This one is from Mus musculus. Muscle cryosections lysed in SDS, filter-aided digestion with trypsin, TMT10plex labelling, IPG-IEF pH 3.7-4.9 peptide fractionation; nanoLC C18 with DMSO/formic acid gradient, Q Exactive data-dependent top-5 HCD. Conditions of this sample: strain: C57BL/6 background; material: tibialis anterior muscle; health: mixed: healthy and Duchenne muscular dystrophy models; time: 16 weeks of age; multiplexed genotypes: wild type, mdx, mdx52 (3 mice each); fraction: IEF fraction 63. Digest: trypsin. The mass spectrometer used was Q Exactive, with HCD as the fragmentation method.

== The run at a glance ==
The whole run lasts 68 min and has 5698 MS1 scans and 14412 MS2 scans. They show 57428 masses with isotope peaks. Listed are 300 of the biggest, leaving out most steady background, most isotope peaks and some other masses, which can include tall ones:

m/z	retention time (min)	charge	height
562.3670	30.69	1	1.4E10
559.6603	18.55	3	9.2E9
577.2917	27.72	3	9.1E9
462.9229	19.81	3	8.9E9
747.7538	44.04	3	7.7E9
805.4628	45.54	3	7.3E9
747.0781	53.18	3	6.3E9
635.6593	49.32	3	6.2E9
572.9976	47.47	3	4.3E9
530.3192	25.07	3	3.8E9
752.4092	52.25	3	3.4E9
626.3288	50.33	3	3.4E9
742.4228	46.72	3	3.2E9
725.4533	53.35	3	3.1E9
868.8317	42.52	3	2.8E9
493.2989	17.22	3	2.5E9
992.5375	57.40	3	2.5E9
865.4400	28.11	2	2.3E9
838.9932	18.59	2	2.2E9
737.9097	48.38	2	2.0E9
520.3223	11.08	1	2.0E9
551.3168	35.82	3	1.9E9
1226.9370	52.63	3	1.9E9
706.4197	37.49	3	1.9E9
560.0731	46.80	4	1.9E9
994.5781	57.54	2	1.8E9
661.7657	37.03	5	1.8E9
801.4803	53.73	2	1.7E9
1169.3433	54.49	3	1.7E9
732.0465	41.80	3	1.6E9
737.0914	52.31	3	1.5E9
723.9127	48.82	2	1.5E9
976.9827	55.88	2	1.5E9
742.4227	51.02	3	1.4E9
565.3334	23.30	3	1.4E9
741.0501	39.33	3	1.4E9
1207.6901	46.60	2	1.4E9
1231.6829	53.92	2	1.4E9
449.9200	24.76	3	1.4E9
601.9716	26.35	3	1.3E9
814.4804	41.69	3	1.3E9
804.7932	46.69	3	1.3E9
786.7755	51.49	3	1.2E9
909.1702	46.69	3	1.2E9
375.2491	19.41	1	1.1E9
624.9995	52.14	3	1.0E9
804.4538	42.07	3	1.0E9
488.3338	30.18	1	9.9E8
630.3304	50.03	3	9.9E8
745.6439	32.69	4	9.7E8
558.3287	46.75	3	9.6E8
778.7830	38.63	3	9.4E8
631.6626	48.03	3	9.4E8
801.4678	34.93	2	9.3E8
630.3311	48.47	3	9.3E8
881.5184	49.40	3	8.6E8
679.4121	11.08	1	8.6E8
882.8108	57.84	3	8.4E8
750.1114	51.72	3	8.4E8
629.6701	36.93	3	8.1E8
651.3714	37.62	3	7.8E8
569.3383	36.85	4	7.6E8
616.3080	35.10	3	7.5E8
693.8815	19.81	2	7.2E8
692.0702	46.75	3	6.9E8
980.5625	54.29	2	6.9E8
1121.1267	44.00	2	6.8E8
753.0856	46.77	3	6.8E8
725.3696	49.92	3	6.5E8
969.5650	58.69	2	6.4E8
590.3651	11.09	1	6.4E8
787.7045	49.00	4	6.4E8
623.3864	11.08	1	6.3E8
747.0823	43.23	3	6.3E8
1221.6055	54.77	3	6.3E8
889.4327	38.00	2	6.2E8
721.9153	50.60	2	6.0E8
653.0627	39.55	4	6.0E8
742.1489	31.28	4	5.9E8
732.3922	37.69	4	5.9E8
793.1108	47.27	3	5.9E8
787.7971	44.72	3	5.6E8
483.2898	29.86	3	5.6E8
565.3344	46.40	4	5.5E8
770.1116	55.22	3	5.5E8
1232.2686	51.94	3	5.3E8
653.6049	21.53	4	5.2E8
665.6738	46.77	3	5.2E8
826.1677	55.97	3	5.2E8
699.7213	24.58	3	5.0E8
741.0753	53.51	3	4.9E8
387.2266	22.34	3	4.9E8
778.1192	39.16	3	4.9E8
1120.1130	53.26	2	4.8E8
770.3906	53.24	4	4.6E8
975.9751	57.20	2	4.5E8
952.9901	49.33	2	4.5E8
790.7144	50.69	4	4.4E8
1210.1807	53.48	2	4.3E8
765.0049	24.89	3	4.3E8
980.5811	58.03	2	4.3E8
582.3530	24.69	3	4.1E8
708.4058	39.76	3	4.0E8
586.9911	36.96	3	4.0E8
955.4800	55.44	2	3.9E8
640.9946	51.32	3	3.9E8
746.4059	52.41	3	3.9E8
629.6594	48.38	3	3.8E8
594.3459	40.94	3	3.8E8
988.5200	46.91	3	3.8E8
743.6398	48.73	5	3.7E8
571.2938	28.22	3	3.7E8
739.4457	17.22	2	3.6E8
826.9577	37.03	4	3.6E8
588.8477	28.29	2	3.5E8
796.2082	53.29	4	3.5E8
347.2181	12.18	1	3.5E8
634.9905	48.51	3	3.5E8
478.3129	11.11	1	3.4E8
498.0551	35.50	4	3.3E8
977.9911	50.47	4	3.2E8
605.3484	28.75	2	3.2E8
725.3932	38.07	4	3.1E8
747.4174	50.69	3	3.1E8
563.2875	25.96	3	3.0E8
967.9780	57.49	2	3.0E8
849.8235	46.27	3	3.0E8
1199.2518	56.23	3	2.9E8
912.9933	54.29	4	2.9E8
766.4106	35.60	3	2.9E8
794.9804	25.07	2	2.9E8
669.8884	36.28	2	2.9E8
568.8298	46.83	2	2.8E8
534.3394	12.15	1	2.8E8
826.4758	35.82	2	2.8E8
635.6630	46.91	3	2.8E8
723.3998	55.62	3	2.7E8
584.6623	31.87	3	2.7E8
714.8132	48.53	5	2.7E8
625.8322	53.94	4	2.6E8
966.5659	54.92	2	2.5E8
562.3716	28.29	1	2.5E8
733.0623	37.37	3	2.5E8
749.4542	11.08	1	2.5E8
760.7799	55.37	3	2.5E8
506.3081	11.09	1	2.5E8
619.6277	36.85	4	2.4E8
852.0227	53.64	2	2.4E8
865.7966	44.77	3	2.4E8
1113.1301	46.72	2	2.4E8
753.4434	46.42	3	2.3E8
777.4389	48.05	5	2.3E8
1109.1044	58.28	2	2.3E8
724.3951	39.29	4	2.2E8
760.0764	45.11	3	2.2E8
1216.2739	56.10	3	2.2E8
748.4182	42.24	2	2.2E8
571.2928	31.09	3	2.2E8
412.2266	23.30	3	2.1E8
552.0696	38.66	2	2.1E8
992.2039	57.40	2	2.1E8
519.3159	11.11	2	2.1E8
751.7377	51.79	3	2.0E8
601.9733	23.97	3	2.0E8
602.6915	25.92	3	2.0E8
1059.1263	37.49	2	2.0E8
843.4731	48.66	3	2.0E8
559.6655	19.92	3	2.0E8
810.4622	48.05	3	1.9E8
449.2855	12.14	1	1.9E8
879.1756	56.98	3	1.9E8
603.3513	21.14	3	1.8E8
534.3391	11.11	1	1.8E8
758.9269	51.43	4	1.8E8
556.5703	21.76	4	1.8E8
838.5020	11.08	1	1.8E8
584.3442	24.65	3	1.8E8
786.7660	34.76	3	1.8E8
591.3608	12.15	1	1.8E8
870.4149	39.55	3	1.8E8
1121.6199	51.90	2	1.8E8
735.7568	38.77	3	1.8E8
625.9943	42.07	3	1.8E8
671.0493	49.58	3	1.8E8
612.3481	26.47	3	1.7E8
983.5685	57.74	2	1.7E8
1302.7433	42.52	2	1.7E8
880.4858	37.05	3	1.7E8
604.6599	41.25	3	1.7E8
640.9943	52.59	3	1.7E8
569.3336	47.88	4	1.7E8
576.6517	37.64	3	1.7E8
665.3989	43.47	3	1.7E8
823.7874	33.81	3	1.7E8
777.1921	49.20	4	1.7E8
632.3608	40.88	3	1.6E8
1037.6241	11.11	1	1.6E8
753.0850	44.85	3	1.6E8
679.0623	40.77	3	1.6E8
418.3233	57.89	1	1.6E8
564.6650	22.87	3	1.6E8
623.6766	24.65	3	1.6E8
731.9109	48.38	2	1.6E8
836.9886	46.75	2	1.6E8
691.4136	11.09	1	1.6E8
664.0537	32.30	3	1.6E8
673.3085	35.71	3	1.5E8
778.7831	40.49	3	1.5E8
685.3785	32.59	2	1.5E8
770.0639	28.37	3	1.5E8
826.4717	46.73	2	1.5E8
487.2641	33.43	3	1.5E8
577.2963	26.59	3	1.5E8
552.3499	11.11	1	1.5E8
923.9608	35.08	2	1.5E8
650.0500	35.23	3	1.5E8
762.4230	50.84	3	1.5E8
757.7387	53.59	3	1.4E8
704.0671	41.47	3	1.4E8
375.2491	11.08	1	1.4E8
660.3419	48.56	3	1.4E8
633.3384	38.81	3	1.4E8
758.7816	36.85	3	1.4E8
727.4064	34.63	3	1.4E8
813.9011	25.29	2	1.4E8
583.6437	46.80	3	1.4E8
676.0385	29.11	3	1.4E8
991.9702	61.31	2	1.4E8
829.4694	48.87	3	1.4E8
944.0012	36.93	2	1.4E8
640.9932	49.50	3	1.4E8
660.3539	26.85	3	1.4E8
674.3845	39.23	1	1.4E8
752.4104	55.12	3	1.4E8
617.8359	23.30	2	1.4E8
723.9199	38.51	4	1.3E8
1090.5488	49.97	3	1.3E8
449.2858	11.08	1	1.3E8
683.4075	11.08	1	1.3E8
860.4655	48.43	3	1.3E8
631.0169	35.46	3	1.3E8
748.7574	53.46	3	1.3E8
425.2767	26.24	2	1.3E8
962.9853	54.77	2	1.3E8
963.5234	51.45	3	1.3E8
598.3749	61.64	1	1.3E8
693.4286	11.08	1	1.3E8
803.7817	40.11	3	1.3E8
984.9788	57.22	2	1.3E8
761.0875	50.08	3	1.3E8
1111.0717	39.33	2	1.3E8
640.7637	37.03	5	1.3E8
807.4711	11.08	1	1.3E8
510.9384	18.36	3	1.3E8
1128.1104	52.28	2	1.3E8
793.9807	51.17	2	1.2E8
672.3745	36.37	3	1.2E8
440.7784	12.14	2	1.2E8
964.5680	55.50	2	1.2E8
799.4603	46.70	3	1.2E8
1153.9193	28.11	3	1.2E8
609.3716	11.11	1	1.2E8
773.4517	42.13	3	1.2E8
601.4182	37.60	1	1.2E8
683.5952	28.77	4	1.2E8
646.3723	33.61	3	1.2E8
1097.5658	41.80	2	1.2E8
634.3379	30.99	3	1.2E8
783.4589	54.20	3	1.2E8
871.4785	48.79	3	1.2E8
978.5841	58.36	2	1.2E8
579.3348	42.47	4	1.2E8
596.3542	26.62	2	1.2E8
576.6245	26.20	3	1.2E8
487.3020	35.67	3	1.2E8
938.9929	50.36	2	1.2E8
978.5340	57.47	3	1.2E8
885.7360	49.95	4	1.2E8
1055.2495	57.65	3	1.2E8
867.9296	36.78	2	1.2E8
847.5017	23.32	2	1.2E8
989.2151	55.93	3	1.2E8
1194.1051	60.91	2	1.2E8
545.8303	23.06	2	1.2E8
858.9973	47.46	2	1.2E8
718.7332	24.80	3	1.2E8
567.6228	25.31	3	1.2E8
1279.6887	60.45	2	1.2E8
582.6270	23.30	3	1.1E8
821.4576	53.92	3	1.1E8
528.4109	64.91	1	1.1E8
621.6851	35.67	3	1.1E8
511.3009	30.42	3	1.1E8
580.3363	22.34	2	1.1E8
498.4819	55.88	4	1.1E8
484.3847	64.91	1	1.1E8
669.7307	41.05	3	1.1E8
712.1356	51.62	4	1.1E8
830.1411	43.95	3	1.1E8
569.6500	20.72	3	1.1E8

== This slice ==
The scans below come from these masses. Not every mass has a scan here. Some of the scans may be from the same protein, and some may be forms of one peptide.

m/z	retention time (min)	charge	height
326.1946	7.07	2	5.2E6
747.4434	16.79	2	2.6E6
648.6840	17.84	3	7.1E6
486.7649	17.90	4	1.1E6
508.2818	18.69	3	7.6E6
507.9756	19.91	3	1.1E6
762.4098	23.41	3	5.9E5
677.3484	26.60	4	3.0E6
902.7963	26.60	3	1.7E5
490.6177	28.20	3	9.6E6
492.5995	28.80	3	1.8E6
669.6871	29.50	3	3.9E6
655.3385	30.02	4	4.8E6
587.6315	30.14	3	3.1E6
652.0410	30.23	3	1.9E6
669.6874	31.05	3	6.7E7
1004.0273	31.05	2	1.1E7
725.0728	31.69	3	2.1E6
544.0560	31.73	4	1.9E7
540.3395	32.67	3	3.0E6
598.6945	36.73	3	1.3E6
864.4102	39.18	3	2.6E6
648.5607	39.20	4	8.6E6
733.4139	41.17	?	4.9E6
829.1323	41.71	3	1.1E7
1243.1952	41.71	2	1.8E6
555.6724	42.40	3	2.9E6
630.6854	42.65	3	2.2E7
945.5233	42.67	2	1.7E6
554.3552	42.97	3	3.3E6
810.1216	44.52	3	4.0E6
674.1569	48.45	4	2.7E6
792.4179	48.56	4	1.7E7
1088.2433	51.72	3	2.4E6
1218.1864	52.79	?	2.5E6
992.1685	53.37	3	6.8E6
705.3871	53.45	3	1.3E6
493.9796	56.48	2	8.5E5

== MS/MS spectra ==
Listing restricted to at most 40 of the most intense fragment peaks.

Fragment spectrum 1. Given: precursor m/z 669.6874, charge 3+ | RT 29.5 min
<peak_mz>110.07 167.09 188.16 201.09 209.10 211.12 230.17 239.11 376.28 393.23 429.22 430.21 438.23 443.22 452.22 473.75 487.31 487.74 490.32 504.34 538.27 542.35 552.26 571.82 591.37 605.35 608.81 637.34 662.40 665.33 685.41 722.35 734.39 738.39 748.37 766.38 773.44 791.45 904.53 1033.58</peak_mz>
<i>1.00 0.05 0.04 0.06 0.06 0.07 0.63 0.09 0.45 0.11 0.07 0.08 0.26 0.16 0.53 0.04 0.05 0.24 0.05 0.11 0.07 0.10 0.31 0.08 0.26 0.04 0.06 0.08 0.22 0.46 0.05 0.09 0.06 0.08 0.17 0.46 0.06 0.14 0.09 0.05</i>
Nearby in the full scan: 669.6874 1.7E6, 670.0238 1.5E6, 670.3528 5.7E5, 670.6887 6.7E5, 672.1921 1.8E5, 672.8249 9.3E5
Marked peaks: y1 +K[TMT6plex] at 376.28, y2 +Q at 504.34, y3 +S at 591.37, y4 +A at 662.40, y5 +E at 791.45, y6 +L at 904.53, y7 +E at 1033.58, b1 +[TMT6plex]-Y at 393.23, b3 +E[Methyl]E at 665.33, b4 +T at 766.38, b5²⁺ +H at 452.22, b6²⁺ +A at 487.74, b7²⁺ +E at 552.26, b8²⁺ +L at 608.81, y2-NH3 at 487.31, y5-H2O at 773.44, b4-H2O at 748.37, b5-H2O²⁺ at 443.22, a3 at 637.34, a4 at 738.39, int AE at 201.09, int HA at 209.10, int TH-CO at 211.12, int TH at 239.11, imm. H at 110.07, whole tag at 230.17
Suggested sequence: [TMT6plex]-YE[Methyl]ETHAELEASQK[TMT6plex]
Reliability: 45%
Other contenders: [TMT6plex]-YEE[Methyl]THAELEASQK[TMT6plex] (45%)
Protein: Myosin-1 (Myh1, Q5SX40) (or a close relative)

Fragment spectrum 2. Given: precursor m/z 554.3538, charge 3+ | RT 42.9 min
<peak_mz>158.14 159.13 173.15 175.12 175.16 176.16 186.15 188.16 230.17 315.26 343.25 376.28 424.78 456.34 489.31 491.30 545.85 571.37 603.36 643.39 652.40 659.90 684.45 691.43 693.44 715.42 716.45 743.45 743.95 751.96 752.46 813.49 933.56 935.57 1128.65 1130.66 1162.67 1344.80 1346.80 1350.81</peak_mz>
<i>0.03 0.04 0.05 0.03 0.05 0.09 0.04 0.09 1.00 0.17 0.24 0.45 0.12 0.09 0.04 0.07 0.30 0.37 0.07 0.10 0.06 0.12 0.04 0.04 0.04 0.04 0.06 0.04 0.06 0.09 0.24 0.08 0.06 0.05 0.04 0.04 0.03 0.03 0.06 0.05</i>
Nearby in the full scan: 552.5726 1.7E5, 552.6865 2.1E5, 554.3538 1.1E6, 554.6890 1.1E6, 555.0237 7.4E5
Marked peaks: y1 +K[TMT6plex] at 376.28, y2 +D at 491.30, y3²⁺ +K[TMT6plex] at 424.78, y4²⁺ +E at 489.31, y5²⁺ +L at 545.85, y6²⁺ +D at 603.36, y7²⁺ +L at 659.90, b1 +[TMT6plex]-I at 343.25, b2 +L at 456.34, b3 +D at 571.37, b4 +L at 684.45, b5 +E at 813.49, b7²⁺ +K[TMT6plex]D at 643.39, a1 at 315.26, int DLEK[TMT6plex] at 715.42, whole tag at 230.17
Suggested sequence: [TMT6plex]-ILDLEK[TMT6plex]DK[TMT6plex]
Reliability: 99%
Protein: Golgb1 protein (Golgb1, B2RWW2)

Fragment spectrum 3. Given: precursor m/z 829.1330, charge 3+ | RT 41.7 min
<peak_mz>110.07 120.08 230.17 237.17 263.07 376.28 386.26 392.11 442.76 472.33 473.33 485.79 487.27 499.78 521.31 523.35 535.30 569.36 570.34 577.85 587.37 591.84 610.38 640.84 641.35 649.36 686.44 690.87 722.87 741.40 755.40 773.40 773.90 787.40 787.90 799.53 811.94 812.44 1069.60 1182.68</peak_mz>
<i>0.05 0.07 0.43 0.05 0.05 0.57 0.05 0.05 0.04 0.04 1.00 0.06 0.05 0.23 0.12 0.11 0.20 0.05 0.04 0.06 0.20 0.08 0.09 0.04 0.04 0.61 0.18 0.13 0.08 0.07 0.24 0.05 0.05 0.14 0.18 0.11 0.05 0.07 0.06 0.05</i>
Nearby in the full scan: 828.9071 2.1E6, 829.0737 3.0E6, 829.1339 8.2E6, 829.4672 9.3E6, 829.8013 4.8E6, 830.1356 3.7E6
Marked peaks: y1 +K[TMT6plex] at 376.28, y2 +P at 473.33, y2²⁺ at 237.17, y3 +N at 587.37, y4 +V at 686.44, y5 +I at 799.53, b5²⁺ at 442.76, b6²⁺ +N at 499.78, b7 +A at 1069.60, b7²⁺ at 535.30, b8 +I at 1182.68, b8²⁺ at 591.84, b9²⁺ +D at 649.36, b10²⁺ +M[Oxidation] at 722.87, b11²⁺ +E at 787.40, y3-H2O at 569.36, y3-NH3 at 570.34, b9-NH3²⁺ at 640.84, int DM[Oxidation] at 263.07, int DM[Oxidation]E at 392.11, whole tag at 230.17, b9-NH3²⁺ M+1 at 641.35, b11²⁺ M+1 at 787.90
Suggested sequence: [TMT6plex]-RLQEQNAIDM[Oxidation]EIIVNPK[TMT6plex]
Reliability: 99%
Protein: UTP--glucose-1-phosphate uridylyltransferase (Ugp2, Q91ZJ5)

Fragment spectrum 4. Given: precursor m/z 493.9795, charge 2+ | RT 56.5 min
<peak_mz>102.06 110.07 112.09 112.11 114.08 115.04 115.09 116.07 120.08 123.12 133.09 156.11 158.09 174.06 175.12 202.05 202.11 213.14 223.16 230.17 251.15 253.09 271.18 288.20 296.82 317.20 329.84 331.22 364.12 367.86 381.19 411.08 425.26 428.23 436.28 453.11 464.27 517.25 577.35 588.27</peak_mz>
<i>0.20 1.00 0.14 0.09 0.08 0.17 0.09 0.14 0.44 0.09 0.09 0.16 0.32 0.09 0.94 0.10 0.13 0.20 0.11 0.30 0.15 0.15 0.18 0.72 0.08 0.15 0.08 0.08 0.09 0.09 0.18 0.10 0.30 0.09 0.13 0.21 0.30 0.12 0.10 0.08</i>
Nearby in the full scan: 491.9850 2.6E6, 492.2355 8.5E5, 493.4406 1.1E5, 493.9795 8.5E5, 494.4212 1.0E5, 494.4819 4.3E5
Marked peaks: no assignments
Suggested sequence: no reliable match

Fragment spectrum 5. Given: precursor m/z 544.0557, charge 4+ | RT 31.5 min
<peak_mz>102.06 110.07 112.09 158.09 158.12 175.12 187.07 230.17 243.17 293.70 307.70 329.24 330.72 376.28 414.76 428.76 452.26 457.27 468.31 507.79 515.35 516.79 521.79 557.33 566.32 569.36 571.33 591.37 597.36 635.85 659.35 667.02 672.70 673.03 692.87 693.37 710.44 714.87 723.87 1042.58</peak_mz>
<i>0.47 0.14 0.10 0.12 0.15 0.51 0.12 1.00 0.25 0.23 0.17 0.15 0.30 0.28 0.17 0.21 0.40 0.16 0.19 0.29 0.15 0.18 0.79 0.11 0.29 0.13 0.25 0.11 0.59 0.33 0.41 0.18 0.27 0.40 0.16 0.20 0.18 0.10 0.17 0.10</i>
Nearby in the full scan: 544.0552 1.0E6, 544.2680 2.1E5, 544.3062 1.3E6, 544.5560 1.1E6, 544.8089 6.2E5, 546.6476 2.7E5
Marked peaks: y1 +R at 175.12, y3²⁺ +QK[TMT6plex] at 330.72, y5²⁺ +NE at 452.26, y6²⁺ +E at 516.79, y7²⁺ +V at 566.32, y9²⁺ +GE at 659.35, y10²⁺ +E at 723.87, b1 +[TMT6plex]-V at 329.24, b2²⁺ +R at 243.17, b3²⁺ +E at 307.70, b5²⁺ +LE at 428.76, b6²⁺ +G at 457.27, b7 +E at 1042.58, b7²⁺ at 521.79, b8²⁺ +V at 571.33, b9²⁺ +E at 635.85, b10²⁺ +N at 692.87, y1-NH3 at 158.09, y2-NH3 at 515.35, y10-H2O²⁺ at 714.87, b2-NH3 at 468.31, b3-NH3 at 597.36, b4-NH3 at 710.44, int EG at 187.07, imm. E at 102.06, imm. R-NH3 at 112.09, whole tag at 230.17, b10²⁺ M+1 at 693.37
Suggested sequence: [TMT6plex]-VRELEGEVENEQK[TMT6plex]R
Reliability: 99%
Protein: Myosin-1 (Myh1, Q5SX40) (or a close relative)

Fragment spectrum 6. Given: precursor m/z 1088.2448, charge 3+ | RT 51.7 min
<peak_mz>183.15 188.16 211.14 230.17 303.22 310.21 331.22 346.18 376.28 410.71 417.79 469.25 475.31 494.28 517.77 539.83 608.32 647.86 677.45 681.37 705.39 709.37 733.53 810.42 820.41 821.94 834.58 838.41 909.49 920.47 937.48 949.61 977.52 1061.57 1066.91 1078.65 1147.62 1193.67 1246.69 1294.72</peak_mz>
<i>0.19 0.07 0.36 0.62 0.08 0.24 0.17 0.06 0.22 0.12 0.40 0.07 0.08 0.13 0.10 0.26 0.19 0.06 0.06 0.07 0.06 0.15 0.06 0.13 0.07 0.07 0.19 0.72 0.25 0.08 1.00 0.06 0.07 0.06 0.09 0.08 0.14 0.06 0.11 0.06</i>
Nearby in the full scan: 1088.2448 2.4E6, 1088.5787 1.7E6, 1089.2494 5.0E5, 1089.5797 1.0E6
Marked peaks: no assignments
Suggested sequence: no peptide assigned

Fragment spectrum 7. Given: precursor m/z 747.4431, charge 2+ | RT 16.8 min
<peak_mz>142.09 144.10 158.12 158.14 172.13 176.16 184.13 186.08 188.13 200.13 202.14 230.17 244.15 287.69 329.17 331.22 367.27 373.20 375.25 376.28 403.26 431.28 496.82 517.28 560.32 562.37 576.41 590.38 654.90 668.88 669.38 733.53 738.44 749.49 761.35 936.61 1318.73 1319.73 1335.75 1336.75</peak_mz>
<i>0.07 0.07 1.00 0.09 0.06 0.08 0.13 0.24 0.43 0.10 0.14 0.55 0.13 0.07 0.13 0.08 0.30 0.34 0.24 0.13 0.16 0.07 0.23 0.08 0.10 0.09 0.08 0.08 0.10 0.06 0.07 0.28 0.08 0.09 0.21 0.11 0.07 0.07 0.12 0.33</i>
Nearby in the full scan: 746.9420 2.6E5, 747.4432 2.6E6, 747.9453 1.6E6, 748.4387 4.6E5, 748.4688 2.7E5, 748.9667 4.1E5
Marked peaks: y1 +K[TMT6plex] at 376.28, y2 +K[TMT6plex] at 733.53, b1 +[TMT6plex]-T at 331.22, b3 +GE at 517.28, b5 +ED at 761.35, precursor-H2O²⁺ at 738.44, whole tag at 230.17
Suggested sequence: [TMT6plex]-TGEEDK[TMT6plex]K[TMT6plex]
Reliability: 80%
Other contenders: [TMT6plex]-TDEGEK[TMT6plex]K[TMT6plex] (5%)
Protein: Small acidic protein (Smap, Q9R0P4), if the peptide is right

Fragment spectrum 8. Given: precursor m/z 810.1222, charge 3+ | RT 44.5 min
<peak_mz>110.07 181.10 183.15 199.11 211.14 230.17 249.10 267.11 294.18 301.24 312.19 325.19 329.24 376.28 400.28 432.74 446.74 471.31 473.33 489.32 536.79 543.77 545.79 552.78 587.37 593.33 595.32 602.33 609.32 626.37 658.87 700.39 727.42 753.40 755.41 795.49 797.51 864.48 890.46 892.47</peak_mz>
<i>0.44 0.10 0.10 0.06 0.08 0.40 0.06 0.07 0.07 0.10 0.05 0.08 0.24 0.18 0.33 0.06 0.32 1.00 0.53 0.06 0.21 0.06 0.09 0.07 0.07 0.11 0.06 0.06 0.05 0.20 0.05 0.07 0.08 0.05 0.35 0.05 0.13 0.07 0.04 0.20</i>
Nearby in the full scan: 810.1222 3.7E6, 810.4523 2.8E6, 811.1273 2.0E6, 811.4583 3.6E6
Marked peaks: y1 +K[TMT6plex] at 376.28, y2 +P at 473.33, y3 +N at 587.37, y5 +PL at 797.51, b1 +[TMT6plex]-V at 329.24, b2 +A at 400.28, b4 +PE at 626.37, b5 +E at 755.41, b6 +H at 892.47, b6²⁺ at 446.74, b8²⁺ +PD at 552.78, b9²⁺ +L at 609.32, b8-H2O²⁺ at 543.77, a1 at 301.24, a5 at 727.42, a6 at 864.48, int PL-CO at 183.15, int PL at 211.14, int EH-H2O at 249.10, int EH at 267.11, int PLN at 325.19, imm. H at 110.07, whole tag at 230.17
Suggested sequence: [TMT6plex]-VAPEEHPDLLTEAPLNPK[TMT6plex]
Reliability: 75%
Other contenders: anything else (25%)

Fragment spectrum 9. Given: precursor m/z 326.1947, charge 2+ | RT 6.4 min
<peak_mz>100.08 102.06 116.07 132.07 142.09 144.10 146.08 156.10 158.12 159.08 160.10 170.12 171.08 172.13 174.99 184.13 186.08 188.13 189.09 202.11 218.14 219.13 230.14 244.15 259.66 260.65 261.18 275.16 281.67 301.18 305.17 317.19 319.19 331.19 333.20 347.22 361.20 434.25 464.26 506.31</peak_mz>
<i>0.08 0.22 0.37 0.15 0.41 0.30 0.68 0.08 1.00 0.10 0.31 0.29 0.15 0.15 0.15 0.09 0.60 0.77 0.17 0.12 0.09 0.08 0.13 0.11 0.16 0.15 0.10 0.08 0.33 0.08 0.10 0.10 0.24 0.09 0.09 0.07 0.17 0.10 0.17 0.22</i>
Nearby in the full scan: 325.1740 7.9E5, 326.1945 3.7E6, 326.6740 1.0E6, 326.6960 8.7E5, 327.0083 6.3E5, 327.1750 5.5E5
Marked peaks: no assignments
Suggested sequence: no confident match

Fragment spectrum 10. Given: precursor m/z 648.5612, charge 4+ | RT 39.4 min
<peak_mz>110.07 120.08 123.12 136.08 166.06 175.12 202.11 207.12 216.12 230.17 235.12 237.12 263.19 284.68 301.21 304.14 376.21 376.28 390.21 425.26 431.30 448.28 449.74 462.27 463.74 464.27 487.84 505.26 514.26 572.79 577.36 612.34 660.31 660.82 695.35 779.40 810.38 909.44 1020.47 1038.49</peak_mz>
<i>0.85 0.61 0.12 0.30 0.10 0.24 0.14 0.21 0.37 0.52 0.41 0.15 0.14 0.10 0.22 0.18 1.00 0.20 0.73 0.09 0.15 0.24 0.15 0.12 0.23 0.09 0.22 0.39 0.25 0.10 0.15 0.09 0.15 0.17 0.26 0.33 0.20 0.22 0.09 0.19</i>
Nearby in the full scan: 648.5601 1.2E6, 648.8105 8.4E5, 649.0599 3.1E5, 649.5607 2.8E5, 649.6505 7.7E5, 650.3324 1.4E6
Marked peaks: y1 +R at 175.12, y6 at 695.35, y7 +D at 810.38, y8 +V at 909.44, y9 +E at 1038.49, b1 +[TMT6plex]-A at 301.21, b2 +F at 448.28, b5 +PD[Dehydrated]H at 779.40, b5²⁺ at 390.21, b6²⁺ +F at 463.74, b7²⁺ +T at 514.26, b9²⁺ +YE at 660.31, y9-H2O at 1020.47, b7-H2O²⁺ at 505.26, int PH-CO at 207.12, int PH at 235.12, imm. H at 110.07, imm. F at 120.08, imm. Y at 136.08, whole tag at 230.17, b9²⁺ M+1 at 660.82
Suggested sequence: [TMT6plex]-AFPD[Dehydrated]HFTYEPHEVDATQGYR
Reliability: 85%
Other contenders: anything else (15%)
Protein: Glycogen [starch] synthase, muscle (Gys1, Q9Z1E4)

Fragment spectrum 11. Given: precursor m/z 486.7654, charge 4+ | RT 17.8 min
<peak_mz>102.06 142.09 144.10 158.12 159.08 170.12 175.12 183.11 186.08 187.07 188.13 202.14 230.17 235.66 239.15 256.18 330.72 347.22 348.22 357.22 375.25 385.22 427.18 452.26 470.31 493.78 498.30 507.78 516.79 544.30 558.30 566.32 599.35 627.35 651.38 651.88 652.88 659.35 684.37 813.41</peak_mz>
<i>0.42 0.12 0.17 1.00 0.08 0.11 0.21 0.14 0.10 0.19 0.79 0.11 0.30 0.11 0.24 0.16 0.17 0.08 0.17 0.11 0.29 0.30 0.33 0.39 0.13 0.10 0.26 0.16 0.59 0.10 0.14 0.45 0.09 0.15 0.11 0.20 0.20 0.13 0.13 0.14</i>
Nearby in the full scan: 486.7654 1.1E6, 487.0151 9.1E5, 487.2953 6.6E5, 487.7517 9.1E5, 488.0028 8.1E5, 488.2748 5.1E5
Relative to scan 5, the neutral mass is about 229.16 Da lighter. The peaks in common include that scan's y1, y3²⁺, y5²⁺, y6²⁺, y7²⁺ and y9²⁺. Moved by the same mass: that scan's b7 to 813.41.
Marked peaks: y1 +R at 175.12, y3²⁺ +QK[TMT6plex] at 330.72, y5²⁺ +NE at 452.26, y6²⁺ +E at 516.79, y7²⁺ +V at 566.32, y9²⁺ +GE at 659.35, b2 +VR at 256.18, b3 +E at 385.22, b4 +L at 498.30, b5 +E at 627.35, b6 +G at 684.37, b7 +E at 813.41, y6-H2O²⁺ at 507.78, b2-NH3 at 239.15, a3 at 357.22, a4 at 470.31, a5 at 599.35, imm. E at 102.06, whole tag at 230.17
Suggested sequence: VRELEGEVENEQK[TMT6plex]R
Reliability: 99%
Protein: Myosin-1 (Myh1, Q5SX40) (or a close relative)

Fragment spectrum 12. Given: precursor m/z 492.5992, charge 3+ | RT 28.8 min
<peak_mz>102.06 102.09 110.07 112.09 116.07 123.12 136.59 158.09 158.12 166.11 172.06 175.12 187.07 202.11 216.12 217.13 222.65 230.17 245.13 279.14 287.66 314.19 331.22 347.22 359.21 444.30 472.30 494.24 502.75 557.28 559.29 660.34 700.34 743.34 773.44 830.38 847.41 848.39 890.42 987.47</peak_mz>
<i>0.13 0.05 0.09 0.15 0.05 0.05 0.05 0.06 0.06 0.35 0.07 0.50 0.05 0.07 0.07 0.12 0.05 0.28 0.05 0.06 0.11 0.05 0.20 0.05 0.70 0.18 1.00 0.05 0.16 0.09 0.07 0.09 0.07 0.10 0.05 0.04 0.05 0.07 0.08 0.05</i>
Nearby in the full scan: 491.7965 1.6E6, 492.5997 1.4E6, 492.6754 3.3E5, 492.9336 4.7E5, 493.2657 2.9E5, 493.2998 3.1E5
Marked peaks: y1 +R at 175.12, y2 +R at 331.22, y2²⁺ at 166.11, y4²⁺ +NE at 287.66, y8²⁺ at 502.75, y9²⁺ +I at 559.29, b1 +[TMT6plex]-E at 359.21, b2 +I at 472.30, b5 +PFG at 773.44, y1-NH3 at 158.09, y2-NH3 at 314.19, y4-NH3 at 557.28, y4-NH3²⁺ at 279.14, y6-NH3 at 743.34, y7-NH3 at 890.42, y8-NH3 at 987.47, y8-NH3²⁺ at 494.24, a2 at 444.30, int GE at 187.07, int PF-CO at 217.13, int PF at 245.13, imm. E at 102.06, imm. R-NH3 at 112.09, whole tag at 230.17
Suggested sequence: [TMT6plex]-EIPFGENERR
Reliability: 99%
Protein: Golgb1 protein (Golgb1, B2RWW2)

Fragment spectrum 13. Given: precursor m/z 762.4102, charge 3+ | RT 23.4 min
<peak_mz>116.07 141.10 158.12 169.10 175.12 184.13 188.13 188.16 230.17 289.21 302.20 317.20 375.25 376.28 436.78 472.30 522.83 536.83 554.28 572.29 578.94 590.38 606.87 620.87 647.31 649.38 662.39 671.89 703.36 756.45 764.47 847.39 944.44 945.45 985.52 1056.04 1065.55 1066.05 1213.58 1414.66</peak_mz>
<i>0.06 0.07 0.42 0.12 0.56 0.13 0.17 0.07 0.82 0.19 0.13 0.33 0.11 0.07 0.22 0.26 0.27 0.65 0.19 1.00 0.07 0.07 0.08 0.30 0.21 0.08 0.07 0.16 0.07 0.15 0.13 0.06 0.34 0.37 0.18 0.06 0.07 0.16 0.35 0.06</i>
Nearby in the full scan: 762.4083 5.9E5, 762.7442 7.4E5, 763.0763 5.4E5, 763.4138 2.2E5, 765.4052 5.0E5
Marked peaks: y1 +R at 175.12, y6 at 647.31, y8 +AE at 847.39, y9 +P at 944.44, y12 +PAT at 1213.58, b1 +[TMT6plex]-S at 317.20, b4²⁺ +PTK[TMT6plex] at 436.78, b5²⁺ +A at 472.30, b6²⁺ +E at 536.83, b8²⁺ +PA at 620.87, b9-H2O²⁺ at 662.39, a1 at 289.21, int PA-CO at 141.10, int PA at 169.10, int PTK[TMT6plex]AE at 756.45, whole tag at 230.17, y9 M+1 at 945.45
Suggested sequence: [TMT6plex]-SPTK[TMT6plex]AEPATPAEAAQSDR
Reliability: 99%
Protein: Myb-binding protein 1A (Mybbp1a, Q7TPV4)

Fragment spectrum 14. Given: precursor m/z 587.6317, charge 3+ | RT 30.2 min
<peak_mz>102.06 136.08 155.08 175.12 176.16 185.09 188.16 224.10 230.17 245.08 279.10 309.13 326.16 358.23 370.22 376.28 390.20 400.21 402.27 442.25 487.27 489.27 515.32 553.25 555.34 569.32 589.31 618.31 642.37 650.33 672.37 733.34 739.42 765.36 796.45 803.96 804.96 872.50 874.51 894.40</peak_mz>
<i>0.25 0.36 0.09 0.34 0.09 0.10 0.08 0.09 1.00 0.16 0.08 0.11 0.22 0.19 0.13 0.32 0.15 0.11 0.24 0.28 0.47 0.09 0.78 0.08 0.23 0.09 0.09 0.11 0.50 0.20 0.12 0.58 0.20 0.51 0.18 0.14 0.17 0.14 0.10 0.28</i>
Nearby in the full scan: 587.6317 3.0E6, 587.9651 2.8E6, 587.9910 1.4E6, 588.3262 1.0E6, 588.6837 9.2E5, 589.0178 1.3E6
Marked peaks: y1 +R at 175.12, y6 at 739.42, y6²⁺ at 370.22, y7 +G at 796.45, b1 +[TMT6plex]-Q at 358.23, b2 +E at 487.27, b3 +Y at 650.33, b4 +D at 765.36, b5 +E at 894.40, imm. E at 102.06, imm. Y at 136.08, whole tag at 230.17
Suggested sequence: [TMT6plex]-QEYDEAGQSIVHR
Reliability: 75%
Other contenders: anything else (25%)

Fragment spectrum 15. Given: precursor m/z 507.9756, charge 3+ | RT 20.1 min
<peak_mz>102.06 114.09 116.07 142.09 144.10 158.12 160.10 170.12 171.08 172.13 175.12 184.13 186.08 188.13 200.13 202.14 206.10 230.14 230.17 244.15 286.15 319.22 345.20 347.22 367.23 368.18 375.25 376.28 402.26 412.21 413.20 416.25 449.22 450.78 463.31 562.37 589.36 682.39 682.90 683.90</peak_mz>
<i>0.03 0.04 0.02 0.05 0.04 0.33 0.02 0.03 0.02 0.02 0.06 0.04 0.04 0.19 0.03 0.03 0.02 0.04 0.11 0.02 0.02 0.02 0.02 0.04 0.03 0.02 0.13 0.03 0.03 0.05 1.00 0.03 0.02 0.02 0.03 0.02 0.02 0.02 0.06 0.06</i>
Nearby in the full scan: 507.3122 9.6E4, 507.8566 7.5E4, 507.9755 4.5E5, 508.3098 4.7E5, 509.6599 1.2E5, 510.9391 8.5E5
Marked peaks: y1 +K[TMT6plex] at 376.28, y2 +S at 463.31, y6²⁺ at 589.36, b1 +[TMT6plex]-D at 345.20, b3²⁺ +K[TMT6plex]E at 416.25, imm. E at 102.06, whole tag at 230.17
Suggested sequence: [TMT6plex]-DK[TMT6plex]EVESK[TMT6plex]
Reliability: 90%
Protein: Phosphofurin acidic cluster sorting protein 2 (Pacs2, Q3V3Q7)

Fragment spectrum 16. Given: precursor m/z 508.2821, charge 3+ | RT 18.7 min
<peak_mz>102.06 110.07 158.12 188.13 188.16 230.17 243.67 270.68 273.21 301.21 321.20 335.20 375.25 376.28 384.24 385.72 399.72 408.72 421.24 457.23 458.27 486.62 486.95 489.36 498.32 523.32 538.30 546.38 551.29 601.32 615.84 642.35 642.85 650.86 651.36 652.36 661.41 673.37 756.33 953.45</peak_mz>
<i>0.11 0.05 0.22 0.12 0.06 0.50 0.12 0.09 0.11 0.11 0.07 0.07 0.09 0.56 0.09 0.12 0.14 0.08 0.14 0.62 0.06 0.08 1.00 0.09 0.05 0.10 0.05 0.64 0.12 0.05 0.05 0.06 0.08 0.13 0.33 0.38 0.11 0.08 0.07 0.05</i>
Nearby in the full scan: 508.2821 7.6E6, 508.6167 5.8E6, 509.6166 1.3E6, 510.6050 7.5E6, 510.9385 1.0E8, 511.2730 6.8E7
Marked peaks: no assignments
Suggested sequence: unknown

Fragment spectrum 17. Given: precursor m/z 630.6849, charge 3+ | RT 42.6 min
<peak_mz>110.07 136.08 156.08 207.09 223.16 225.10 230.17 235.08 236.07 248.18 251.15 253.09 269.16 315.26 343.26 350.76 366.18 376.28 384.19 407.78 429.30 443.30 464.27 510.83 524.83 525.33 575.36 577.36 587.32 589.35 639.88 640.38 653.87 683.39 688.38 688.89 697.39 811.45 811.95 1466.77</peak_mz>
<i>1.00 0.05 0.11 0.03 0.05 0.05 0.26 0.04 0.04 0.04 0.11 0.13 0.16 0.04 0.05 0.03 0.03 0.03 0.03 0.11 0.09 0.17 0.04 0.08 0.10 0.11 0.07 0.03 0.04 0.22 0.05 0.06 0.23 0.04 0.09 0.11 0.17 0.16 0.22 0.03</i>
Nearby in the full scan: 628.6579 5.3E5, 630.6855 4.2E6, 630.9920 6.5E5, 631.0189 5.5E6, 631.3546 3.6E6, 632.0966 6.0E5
Marked peaks: y2 +HL at 269.16, y3 +D at 384.19, b1 +[TMT6plex]-I at 343.26, b2²⁺ +K[TMT6plex] at 350.76, b3²⁺ +N at 407.78, b4²⁺ +A at 443.30, b5²⁺ +Y at 524.83, b6²⁺ +E at 589.35, b7²⁺ +E at 653.87, b8²⁺ +S at 697.39, b10²⁺ +LD at 811.45, y2-H2O at 251.15, y3-H2O at 366.18, b8-H2O²⁺ at 688.38, a1 at 315.26, int DH-CO at 225.10, int DH at 253.09, imm. H at 110.07, imm. Y at 136.08, whole tag at 230.17, b5²⁺ M+1 at 525.33, b8-H2O²⁺ M+1 at 688.89, b10²⁺ M+1 at 811.95
Suggested sequence: [TMT6plex]-IK[TMT6plex]NAYEESLDHL
Reliability: 99%
Protein: Myosin-1 (Myh1, Q5SX40)

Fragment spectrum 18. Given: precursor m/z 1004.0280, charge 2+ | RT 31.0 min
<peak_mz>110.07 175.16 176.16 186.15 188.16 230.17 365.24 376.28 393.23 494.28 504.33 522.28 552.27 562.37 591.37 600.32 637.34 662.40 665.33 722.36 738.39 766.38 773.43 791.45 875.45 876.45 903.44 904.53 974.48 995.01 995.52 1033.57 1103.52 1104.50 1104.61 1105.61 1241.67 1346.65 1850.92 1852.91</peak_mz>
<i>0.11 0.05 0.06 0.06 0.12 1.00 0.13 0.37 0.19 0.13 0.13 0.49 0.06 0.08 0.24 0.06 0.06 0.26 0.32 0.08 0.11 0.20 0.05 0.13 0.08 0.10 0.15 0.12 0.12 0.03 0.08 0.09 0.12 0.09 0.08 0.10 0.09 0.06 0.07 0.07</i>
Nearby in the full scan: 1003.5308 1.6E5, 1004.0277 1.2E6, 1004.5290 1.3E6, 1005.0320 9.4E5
Marked peaks: y1 +K[TMT6plex] at 376.28, y2 +Q at 504.33, y3 +S at 591.37, y4 +A at 662.40, y5 +E at 791.45, y6 +L at 904.53, y7 +E at 1033.57, y8 +A at 1104.61, y9 +H at 1241.67, b1 +[TMT6plex]-Y at 393.23, b2 +E at 522.28, b3 +E[Methyl] at 665.33, b4 +T at 766.38, b5 +H at 903.44, b6 +A at 974.48, b7 +E at 1103.52, b7²⁺ at 552.27, y5-H2O at 773.43, a1 at 365.24, a2 at 494.28, a3 at 637.34, a4 at 738.39, a5 at 875.45, precursor-H2O²⁺ at 995.01, precursor-NH3²⁺ at 995.52, imm. H at 110.07, whole tag at 230.17, y8 M+1 at 1105.61
Suggested sequence: [TMT6plex]-YEE[Methyl]THAELEASQK[TMT6plex]
Reliability: 90%
Protein: Myosin-1 (Myh1, Q5SX40) (or a close relative)

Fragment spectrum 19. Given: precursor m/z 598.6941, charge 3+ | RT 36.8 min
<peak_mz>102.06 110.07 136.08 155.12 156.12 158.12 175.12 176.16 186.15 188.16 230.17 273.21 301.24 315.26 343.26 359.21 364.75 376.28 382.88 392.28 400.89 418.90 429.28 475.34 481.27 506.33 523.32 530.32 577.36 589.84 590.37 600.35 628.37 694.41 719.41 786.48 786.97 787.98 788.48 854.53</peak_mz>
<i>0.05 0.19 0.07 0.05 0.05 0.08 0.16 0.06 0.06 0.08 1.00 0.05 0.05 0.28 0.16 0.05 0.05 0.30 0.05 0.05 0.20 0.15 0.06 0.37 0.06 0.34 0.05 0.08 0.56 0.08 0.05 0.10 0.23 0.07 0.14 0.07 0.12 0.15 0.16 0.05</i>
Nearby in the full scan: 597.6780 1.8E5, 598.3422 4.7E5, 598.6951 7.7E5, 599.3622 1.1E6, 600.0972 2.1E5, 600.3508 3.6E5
Marked peaks: y1 +K[TMT6plex] at 376.28, y2 +V at 475.34, y3 +D at 590.37, y4 +E at 719.41, b1 +[TMT6plex]-I at 343.26, a1 at 315.26, precursor-CH4SO³⁺ at 577.36, imm. E at 102.06, whole tag at 230.17
Suggested sequence: [TMT6plex]-IM[Oxidation]K[TMT6plex]LDEDVK[TMT6plex]
Reliability: 99%
Protein: Nuclear transcription factor Y subunit gamma (Nfyc, P70353)

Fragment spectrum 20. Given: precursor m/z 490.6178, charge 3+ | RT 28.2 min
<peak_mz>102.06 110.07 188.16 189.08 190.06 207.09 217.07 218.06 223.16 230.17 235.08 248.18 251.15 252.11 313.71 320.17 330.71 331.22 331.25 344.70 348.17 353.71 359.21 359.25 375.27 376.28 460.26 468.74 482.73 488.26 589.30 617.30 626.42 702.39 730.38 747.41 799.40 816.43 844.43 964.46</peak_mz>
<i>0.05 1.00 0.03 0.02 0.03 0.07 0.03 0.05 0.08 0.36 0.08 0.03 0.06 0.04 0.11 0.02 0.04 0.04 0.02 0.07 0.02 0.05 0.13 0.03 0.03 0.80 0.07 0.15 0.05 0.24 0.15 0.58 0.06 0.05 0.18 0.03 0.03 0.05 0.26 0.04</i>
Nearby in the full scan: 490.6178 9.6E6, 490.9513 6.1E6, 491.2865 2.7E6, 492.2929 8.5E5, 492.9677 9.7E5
Marked peaks: y1 +K[TMT6plex] at 376.28, y3 +HL at 626.42, y3²⁺ at 313.71, b1 +[TMT6plex]-E at 359.21, b2 +E at 488.26, b3 +E at 617.30, b4 +I at 730.38, b5 +N at 844.43, y1-NH3 at 359.25, b6-NH3 at 964.46, b6-NH3²⁺ at 482.73, a1 at 331.22, a2 at 460.26, a3 at 589.30, a4 at 702.39, a5 at 816.43, int HL-CO at 223.16, int HL at 251.15, int NH at 252.11, imm. E at 102.06, imm. H at 110.07, whole tag at 230.17
Suggested sequence: [TMT6plex]-EEEINHLK[TMT6plex]
Reliability: 98%
Protein: Thyroid hormone receptor interactor 11 (Trip11, B2RY51)

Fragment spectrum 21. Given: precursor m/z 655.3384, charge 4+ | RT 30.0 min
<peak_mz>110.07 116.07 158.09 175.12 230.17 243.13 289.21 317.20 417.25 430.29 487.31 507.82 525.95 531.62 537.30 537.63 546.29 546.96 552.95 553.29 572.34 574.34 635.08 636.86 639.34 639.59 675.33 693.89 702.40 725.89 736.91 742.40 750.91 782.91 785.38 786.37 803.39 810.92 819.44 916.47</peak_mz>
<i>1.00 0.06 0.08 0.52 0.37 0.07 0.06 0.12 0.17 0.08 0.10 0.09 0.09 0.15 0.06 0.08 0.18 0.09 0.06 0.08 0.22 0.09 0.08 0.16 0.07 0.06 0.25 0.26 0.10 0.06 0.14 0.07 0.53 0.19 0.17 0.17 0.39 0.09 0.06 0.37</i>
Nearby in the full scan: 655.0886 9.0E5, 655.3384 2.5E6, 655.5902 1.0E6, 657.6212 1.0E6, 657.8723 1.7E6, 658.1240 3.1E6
Marked peaks: y1 +R at 175.12, y3 +LE at 417.25, y4 +E at 546.29, y5 +E at 675.33, y6 +Q at 803.39, y7 +L at 916.47, b1 +[TMT6plex]-S at 317.20, b2 +L at 430.29, b3 +G at 487.31, b4 +S at 574.34, b9²⁺ at 725.89, b10²⁺ +N at 782.91, y1-NH3 at 158.09, y6-H2O at 785.38, y6-NH3 at 786.37, a1 at 289.21, int EL at 243.13, imm. H at 110.07, whole tag at 230.17
Suggested sequence: [TMT6plex]-SLGSM[Oxidation]K[TMT6plex]EENNHLQEELER selected as M+1
Reliability: 98%
Protein: Thyroid hormone receptor interactor 11 (Trip11, B2RY51)

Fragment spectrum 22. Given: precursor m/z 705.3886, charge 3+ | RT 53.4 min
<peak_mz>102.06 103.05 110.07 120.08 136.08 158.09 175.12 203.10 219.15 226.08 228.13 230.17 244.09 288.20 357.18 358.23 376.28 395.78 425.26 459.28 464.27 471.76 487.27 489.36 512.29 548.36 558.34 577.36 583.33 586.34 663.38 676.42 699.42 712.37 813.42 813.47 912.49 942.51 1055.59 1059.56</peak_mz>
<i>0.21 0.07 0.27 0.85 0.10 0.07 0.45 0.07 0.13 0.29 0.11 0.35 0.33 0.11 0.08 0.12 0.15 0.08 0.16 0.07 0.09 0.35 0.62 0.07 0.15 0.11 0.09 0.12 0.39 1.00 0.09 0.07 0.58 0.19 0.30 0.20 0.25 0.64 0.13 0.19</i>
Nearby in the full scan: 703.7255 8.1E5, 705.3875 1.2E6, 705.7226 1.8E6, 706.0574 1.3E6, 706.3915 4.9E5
Marked peaks: y1 +R at 175.12, y2 +L at 288.20, y3 +H at 425.26, y4 +S at 512.29, y5 +A at 583.33, y6 +E at 712.37, y7 +T at 813.42, y8 +V at 912.49, y9 +F at 1059.56, b1 +[TMT6plex]-Q at 358.23, b2 +E at 487.27, b3 +V at 586.34, b4 +I at 699.42, b5 +N at 813.47, b6 +E at 942.51, b7 +L at 1055.59, y1-NH3 at 158.09, a2 at 459.28, a3 at 558.34, int NE-H2O at 226.08, int IN at 228.13, int NE at 244.09, int INE at 357.18, imm. E at 102.06, imm. H at 110.07, imm. F at 120.08, whole tag at 230.17
Suggested sequence: [TMT6plex]-QEVINELFVTEASHLR
Reliability: 99%
Protein: Rho guanine nucleotide exchange factor 11 (Arhgef11, Q68FM7)

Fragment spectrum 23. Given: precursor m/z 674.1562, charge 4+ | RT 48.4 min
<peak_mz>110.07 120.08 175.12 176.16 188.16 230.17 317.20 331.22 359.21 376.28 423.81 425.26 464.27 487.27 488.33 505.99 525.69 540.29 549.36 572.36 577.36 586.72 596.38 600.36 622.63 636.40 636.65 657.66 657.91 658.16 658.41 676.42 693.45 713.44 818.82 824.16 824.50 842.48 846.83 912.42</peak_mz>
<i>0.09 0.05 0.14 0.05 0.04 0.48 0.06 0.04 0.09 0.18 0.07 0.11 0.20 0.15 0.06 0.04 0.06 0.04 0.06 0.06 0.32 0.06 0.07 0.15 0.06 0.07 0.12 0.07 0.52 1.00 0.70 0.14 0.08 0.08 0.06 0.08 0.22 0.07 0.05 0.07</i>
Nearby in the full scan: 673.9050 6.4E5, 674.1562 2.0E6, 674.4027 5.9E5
Marked peaks: y1 +K[TMT6plex] at 376.28, y3²⁺ +IK[TMT6plex] at 423.81, y4²⁺ +E at 488.33, y7³⁺ +LK[TMT6plex]E at 525.69, b1 +[TMT6plex]-E at 359.21, b2 +Q at 487.27, b3 +I at 600.36, b4 +I at 713.44, b5 +E at 842.48, a1 at 331.22, a3 at 572.36, precursor-CH4SO⁴⁺ at 657.91, whole tag at 230.17, precursor-CH4SO⁴⁺ M+1 at 658.16, precursor-CH4SO⁴⁺ M+2 at 658.41
Suggested sequence: [TMT6plex]-EQIIEM[Oxidation]ELK[TMT6plex]EEIK[TMT6plex]K[TMT6plex] selected as M+1
Reliability: 99%
Protein: Stalled ribosome sensor GCN1 (Gcn1, E9PVA8)

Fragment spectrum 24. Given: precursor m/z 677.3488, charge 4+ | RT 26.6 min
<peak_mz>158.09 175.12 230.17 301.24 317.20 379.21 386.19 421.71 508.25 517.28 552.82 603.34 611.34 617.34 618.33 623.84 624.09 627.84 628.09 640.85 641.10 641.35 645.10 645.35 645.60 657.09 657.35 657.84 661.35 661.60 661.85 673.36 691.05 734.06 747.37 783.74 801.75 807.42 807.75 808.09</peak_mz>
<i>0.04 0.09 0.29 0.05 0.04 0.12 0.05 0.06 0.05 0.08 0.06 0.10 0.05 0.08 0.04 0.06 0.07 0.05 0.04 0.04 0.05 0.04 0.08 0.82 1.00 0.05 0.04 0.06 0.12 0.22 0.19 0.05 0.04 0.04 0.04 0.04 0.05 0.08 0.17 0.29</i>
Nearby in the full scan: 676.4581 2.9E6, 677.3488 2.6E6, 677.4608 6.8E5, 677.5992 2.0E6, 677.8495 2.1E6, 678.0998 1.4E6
Marked peaks: y1 +R at 175.12, y3 +FG at 379.21, y4 +E at 508.25, b1 +[TMT6plex]-S at 317.20, b3 +AE at 517.28, b4 +T at 618.33, b5 +E at 747.37, b6²⁺ +K[TMT6plex] at 552.82, b7²⁺ +E at 617.34, y1-NH3 at 158.09, precursor-CH4SO⁴⁺ at 661.35, whole tag at 230.17, precursor-CH4SO⁴⁺ M+1 at 661.60, precursor-CH4SO⁴⁺ M+2 at 661.85
Suggested sequence: [TMT6plex]-SAETEK[TMT6plex]EM[Oxidation]ANM[Oxidation]K[TMT6plex]EEFGR
Reliability: 90%
Protein: Myosin-6 (Myh6, Q02566)

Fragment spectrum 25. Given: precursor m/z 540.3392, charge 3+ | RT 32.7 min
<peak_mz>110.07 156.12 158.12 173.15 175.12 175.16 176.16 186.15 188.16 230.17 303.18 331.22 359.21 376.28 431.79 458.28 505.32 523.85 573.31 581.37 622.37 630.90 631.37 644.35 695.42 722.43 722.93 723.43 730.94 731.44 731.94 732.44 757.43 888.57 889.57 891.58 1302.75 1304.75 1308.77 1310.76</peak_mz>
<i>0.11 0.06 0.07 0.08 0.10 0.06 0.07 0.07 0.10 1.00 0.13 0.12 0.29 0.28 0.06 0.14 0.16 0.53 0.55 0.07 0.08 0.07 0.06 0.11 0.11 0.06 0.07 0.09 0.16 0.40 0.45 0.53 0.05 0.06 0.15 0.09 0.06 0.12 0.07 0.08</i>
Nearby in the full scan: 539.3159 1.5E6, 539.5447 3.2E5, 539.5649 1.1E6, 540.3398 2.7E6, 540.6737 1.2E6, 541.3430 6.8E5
Marked peaks: y1 +K[TMT6plex] at 376.28, y2 +E at 505.32, y3²⁺ +K[TMT6plex] at 431.79, y5²⁺ +AL at 523.85, y6²⁺ +D at 581.37, y7²⁺ +V at 630.90, b1 +[TMT6plex]-E at 359.21, b2 +V at 458.28, b3 +D at 573.31, b4 +A at 644.35, b5 +L at 757.43, b7²⁺ +K[TMT6plex]E at 622.37, a1 at 331.22, whole tag at 230.17
Suggested sequence: [TMT6plex]-EVDALK[TMT6plex]EK[TMT6plex]
Reliability: 99%
Protein: Filamin A-interacting protein 1-like (Filip1l, Q6P6L0)

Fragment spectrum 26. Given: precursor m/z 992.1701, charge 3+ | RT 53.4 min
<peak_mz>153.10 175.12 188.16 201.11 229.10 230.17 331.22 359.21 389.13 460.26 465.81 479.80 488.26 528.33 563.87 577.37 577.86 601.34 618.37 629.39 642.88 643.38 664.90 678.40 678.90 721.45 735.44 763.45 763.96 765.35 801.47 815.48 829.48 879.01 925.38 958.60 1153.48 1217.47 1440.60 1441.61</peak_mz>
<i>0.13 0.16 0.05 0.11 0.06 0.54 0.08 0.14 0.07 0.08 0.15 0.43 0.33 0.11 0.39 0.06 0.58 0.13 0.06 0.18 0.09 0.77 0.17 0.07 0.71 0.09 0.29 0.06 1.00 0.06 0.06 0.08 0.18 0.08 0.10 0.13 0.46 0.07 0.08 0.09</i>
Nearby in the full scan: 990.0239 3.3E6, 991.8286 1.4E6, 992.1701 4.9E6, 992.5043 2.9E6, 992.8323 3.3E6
Marked peaks: y1 +R at 175.12, y9 at 1217.47, b1 +[TMT6plex]-E at 359.21, b2 +E at 488.26, b3 +I at 601.34, b4 +K[TMT6plex] at 958.60, b4²⁺ at 479.80, b5²⁺ +P at 528.33, b6²⁺ +V at 577.86, b7²⁺ +M at 643.38, b8²⁺ +A at 678.90, b9²⁺ +L at 735.44, b10²⁺ +G at 763.96, b11²⁺ +M at 829.48, b12²⁺ +V at 879.01, y9-CH4SO at 1153.48, y12-CH4SO at 1440.60, a1 at 331.22, a2 at 460.26, whole tag at 230.17, y12-CH4SO M+1 at 1441.61
Suggested sequence: [TMT6plex]-EEIK[TMT6plex]PVMALGMVPM[Oxidation]C[Carbamidomethyl]SYQMER selected as M+1
Reliability: 55%
Other contenders: [TMT6plex]-EEIK[TMT6plex]PVMALGMVPMC[Carbamidomethyl]SYQM[Oxidation]ER selected as M+1 (40%)
Protein: Carnitine O-palmitoyltransferase 1, muscle isoform (Cpt1b, Q924X2)

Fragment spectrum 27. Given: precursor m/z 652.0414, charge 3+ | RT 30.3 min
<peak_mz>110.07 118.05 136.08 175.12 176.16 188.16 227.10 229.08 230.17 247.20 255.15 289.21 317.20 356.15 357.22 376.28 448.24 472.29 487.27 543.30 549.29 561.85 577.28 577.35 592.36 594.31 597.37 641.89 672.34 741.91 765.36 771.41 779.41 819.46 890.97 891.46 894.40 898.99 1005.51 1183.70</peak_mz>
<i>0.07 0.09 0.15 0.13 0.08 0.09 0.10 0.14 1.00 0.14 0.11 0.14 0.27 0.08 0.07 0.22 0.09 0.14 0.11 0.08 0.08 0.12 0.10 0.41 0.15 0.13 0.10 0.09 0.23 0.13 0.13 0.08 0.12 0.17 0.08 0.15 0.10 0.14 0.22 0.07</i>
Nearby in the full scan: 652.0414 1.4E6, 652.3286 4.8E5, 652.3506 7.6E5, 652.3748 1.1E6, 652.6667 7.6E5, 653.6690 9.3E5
Marked peaks: y1 +R at 175.12, y4 +ISP at 472.29, y8 at 1183.70, y8²⁺ at 592.36, y9²⁺ +V at 641.89, y12²⁺ +PEE at 819.46, b1 +[TMT6plex]-S at 317.20, b3 +PE at 543.30, b4 +E at 672.34, b5 +V at 771.41, b9²⁺ at 741.91, y2-NH3 at 255.15, a1 at 289.21, int PEE at 356.15, whole tag at 230.17
Suggested sequence: [TMT6plex]-SPEEVPK[TMT6plex]QEISPR
Reliability: 99%
Protein: Liprin-beta-2 (Ppfibp2, O35711)

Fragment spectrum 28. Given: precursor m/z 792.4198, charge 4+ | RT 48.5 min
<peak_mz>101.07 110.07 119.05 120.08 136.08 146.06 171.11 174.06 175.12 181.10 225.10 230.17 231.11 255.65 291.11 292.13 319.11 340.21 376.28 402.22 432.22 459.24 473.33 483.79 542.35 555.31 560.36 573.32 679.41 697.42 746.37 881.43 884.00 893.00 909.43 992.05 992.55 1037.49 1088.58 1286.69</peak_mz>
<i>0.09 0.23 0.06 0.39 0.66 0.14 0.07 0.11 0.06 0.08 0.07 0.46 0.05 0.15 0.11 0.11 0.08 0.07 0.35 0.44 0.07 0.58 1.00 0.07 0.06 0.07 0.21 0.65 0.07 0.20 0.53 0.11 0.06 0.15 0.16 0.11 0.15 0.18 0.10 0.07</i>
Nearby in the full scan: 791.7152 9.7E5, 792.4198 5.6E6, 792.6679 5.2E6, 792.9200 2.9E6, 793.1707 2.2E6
Marked peaks: y1 +K[TMT6plex] at 376.28, y2 +P at 473.33, y3 +S at 560.36, y4 +H at 697.42, y11²⁺ at 893.00, y13²⁺ +PT at 992.05, b2 +[TMT6plex]-GD at 402.22, b3 +G at 459.24, b5 +PW[Trp->Kynurenin] at 746.37, b6 +Y at 909.43, b7 +Q at 1037.49, y3-H2O at 542.35, y4-H2O at 679.41, y4-H2O²⁺ at 340.21, y11-H2O²⁺ at 884.00, a6 at 881.43, int HS at 225.10, int YQ at 292.13, imm. Q at 101.07, imm. H at 110.07, imm. F at 120.08, imm. Y at 136.08, whole tag at 230.17, y13²⁺ M+1 at 992.55
Suggested sequence: [TMT6plex]-GDGPW[Trp->Kynurenin]YQFPTPEK[TMT6plex]EFIDHSPK[TMT6plex]
Reliability: 90%
Protein: NADH dehydrogenase [ubiquinone] 1 beta subcomplex subunit 5, mitochondrial (Ndufb5, Q9CQH3)

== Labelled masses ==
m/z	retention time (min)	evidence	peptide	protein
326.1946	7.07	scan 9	unassigned	-
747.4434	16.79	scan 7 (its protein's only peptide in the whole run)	[TMT6plex]-TGEEDK[TMT6plex]K[TMT6plex] (uncertain)	Smap, if the peptide is right (rests on one peptide)
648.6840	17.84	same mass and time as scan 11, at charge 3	VRELEGEVENEQK[TMT6plex]R	Myh1 (or a close relative)
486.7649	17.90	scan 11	VRELEGEVENEQK[TMT6plex]R	Myh1 (or a close relative)
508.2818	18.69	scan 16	unassigned	-
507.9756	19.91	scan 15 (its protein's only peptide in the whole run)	[TMT6plex]-DK[TMT6plex]EVESK[TMT6plex]	Pacs2 (rests on one peptide)
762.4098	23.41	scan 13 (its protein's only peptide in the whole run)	[TMT6plex]-SPTK[TMT6plex]AEPATPAEAAQSDR	Mybbp1a (rests on one peptide)
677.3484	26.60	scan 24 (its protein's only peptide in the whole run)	[TMT6plex]-SAETEK[TMT6plex]EM[Oxidation]ANM[Oxidation]K[TMT6plex]EEFGR	Myh6 (rests on one peptide)
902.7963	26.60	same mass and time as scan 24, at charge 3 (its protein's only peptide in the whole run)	[TMT6plex]-SAETEK[TMT6plex]EM[Oxidation]ANM[Oxidation]K[TMT6plex]EEFGR	Myh6 (rests on one peptide)
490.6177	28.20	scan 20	[TMT6plex]-EEEINHLK[TMT6plex]	Trip11
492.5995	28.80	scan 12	[TMT6plex]-EIPFGENERR	Golgb1
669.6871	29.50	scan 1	[TMT6plex]-YE[Methyl]ETHAELEASQK[TMT6plex] (site uncertain)	Myh1 (or a close relative)
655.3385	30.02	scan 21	[TMT6plex]-SLGSM[Oxidation]K[TMT6plex]EENNHLQEELER selected as M+1	Trip11
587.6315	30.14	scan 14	[TMT6plex]-QEYDEAGQSIVHR (uncertain)	-
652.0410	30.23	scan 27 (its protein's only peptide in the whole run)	[TMT6plex]-SPEEVPK[TMT6plex]QEISPR	Ppfibp2 (rests on one peptide)
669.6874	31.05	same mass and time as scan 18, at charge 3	[TMT6plex]-YEE[Methyl]THAELEASQK[TMT6plex]	Myh1 (or a close relative)
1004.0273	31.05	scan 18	[TMT6plex]-YEE[Methyl]THAELEASQK[TMT6plex]	Myh1 (or a close relative)
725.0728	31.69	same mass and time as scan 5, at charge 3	[TMT6plex]-VRELEGEVENEQK[TMT6plex]R	Myh1 (or a close relative)
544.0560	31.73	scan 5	[TMT6plex]-VRELEGEVENEQK[TMT6plex]R	Myh1 (or a close relative)
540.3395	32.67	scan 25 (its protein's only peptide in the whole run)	[TMT6plex]-EVDALK[TMT6plex]EK[TMT6plex]	Filip1l (rests on one peptide)
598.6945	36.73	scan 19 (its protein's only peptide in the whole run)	[TMT6plex]-IM[Oxidation]K[TMT6plex]LDEDVK[TMT6plex]	Nfyc (rests on one peptide)
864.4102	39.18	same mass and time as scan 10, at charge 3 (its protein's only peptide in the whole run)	[TMT6plex]-AFPD[Dehydrated]HFTYEPHEVDATQGYR	Gys1 (rests on one peptide)
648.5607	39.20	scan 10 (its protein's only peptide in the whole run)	[TMT6plex]-AFPD[Dehydrated]HFTYEPHEVDATQGYR	Gys1 (rests on one peptide)
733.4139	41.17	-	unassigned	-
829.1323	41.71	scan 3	[TMT6plex]-RLQEQNAIDM[Oxidation]EIIVNPK[TMT6plex]	Ugp2
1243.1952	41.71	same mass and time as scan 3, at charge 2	[TMT6plex]-RLQEQNAIDM[Oxidation]EIIVNPK[TMT6plex]	Ugp2
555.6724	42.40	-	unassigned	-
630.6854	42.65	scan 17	[TMT6plex]-IK[TMT6plex]NAYEESLDHL	Myh1
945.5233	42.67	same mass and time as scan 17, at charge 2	[TMT6plex]-IK[TMT6plex]NAYEESLDHL	Myh1
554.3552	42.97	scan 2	[TMT6plex]-ILDLEK[TMT6plex]DK[TMT6plex]	Golgb1
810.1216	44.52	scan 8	[TMT6plex]-VAPEEHPDLLTEAPLNPK[TMT6plex] (uncertain)	-
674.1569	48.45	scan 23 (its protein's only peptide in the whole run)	[TMT6plex]-EQIIEM[Oxidation]ELK[TMT6plex]EEIK[TMT6plex]K[TMT6plex] selected as M+1	Gcn1 (rests on one peptide)
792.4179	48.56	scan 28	[TMT6plex]-GDGPW[Trp->Kynurenin]YQFPTPEK[TMT6plex]EFIDHSPK[TMT6plex]	Ndufb5
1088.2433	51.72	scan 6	unassigned	-
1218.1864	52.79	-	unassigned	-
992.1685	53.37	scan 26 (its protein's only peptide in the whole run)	[TMT6plex]-EEIK[TMT6plex]PVMALGMVPM[Oxidation]C[Carbamidomethyl]SYQMER selected as M+1 (site uncertain)	Cpt1b (rests on one peptide)
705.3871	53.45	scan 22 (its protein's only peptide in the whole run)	[TMT6plex]-QEVINELFVTEASHLR	Arhgef11 (rests on one peptide)
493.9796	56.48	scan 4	unassigned	-

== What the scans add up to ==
- Scans 1, 5, 11, 17 and 18: 3 peptides of Myosin-1 (Myh1, Q5SX40). These scans cover residues 1467-1479, 1491-1502 and 1826-1839 of its 1942 residues. 2 of the peptides could also come from a close relative.
- Scans 2 and 12: 2 peptides of Golgb1 protein (Golgb1, B2RWW2). These scans cover residues 1020-1029 and 1160-1167 of its 3238 residues.
- Scans 20 and 21: 2 peptides of Thyroid hormone receptor interactor 11 (Trip11, B2RY51). These scans cover residues 104-111 and 851-868 of its 1976 residues.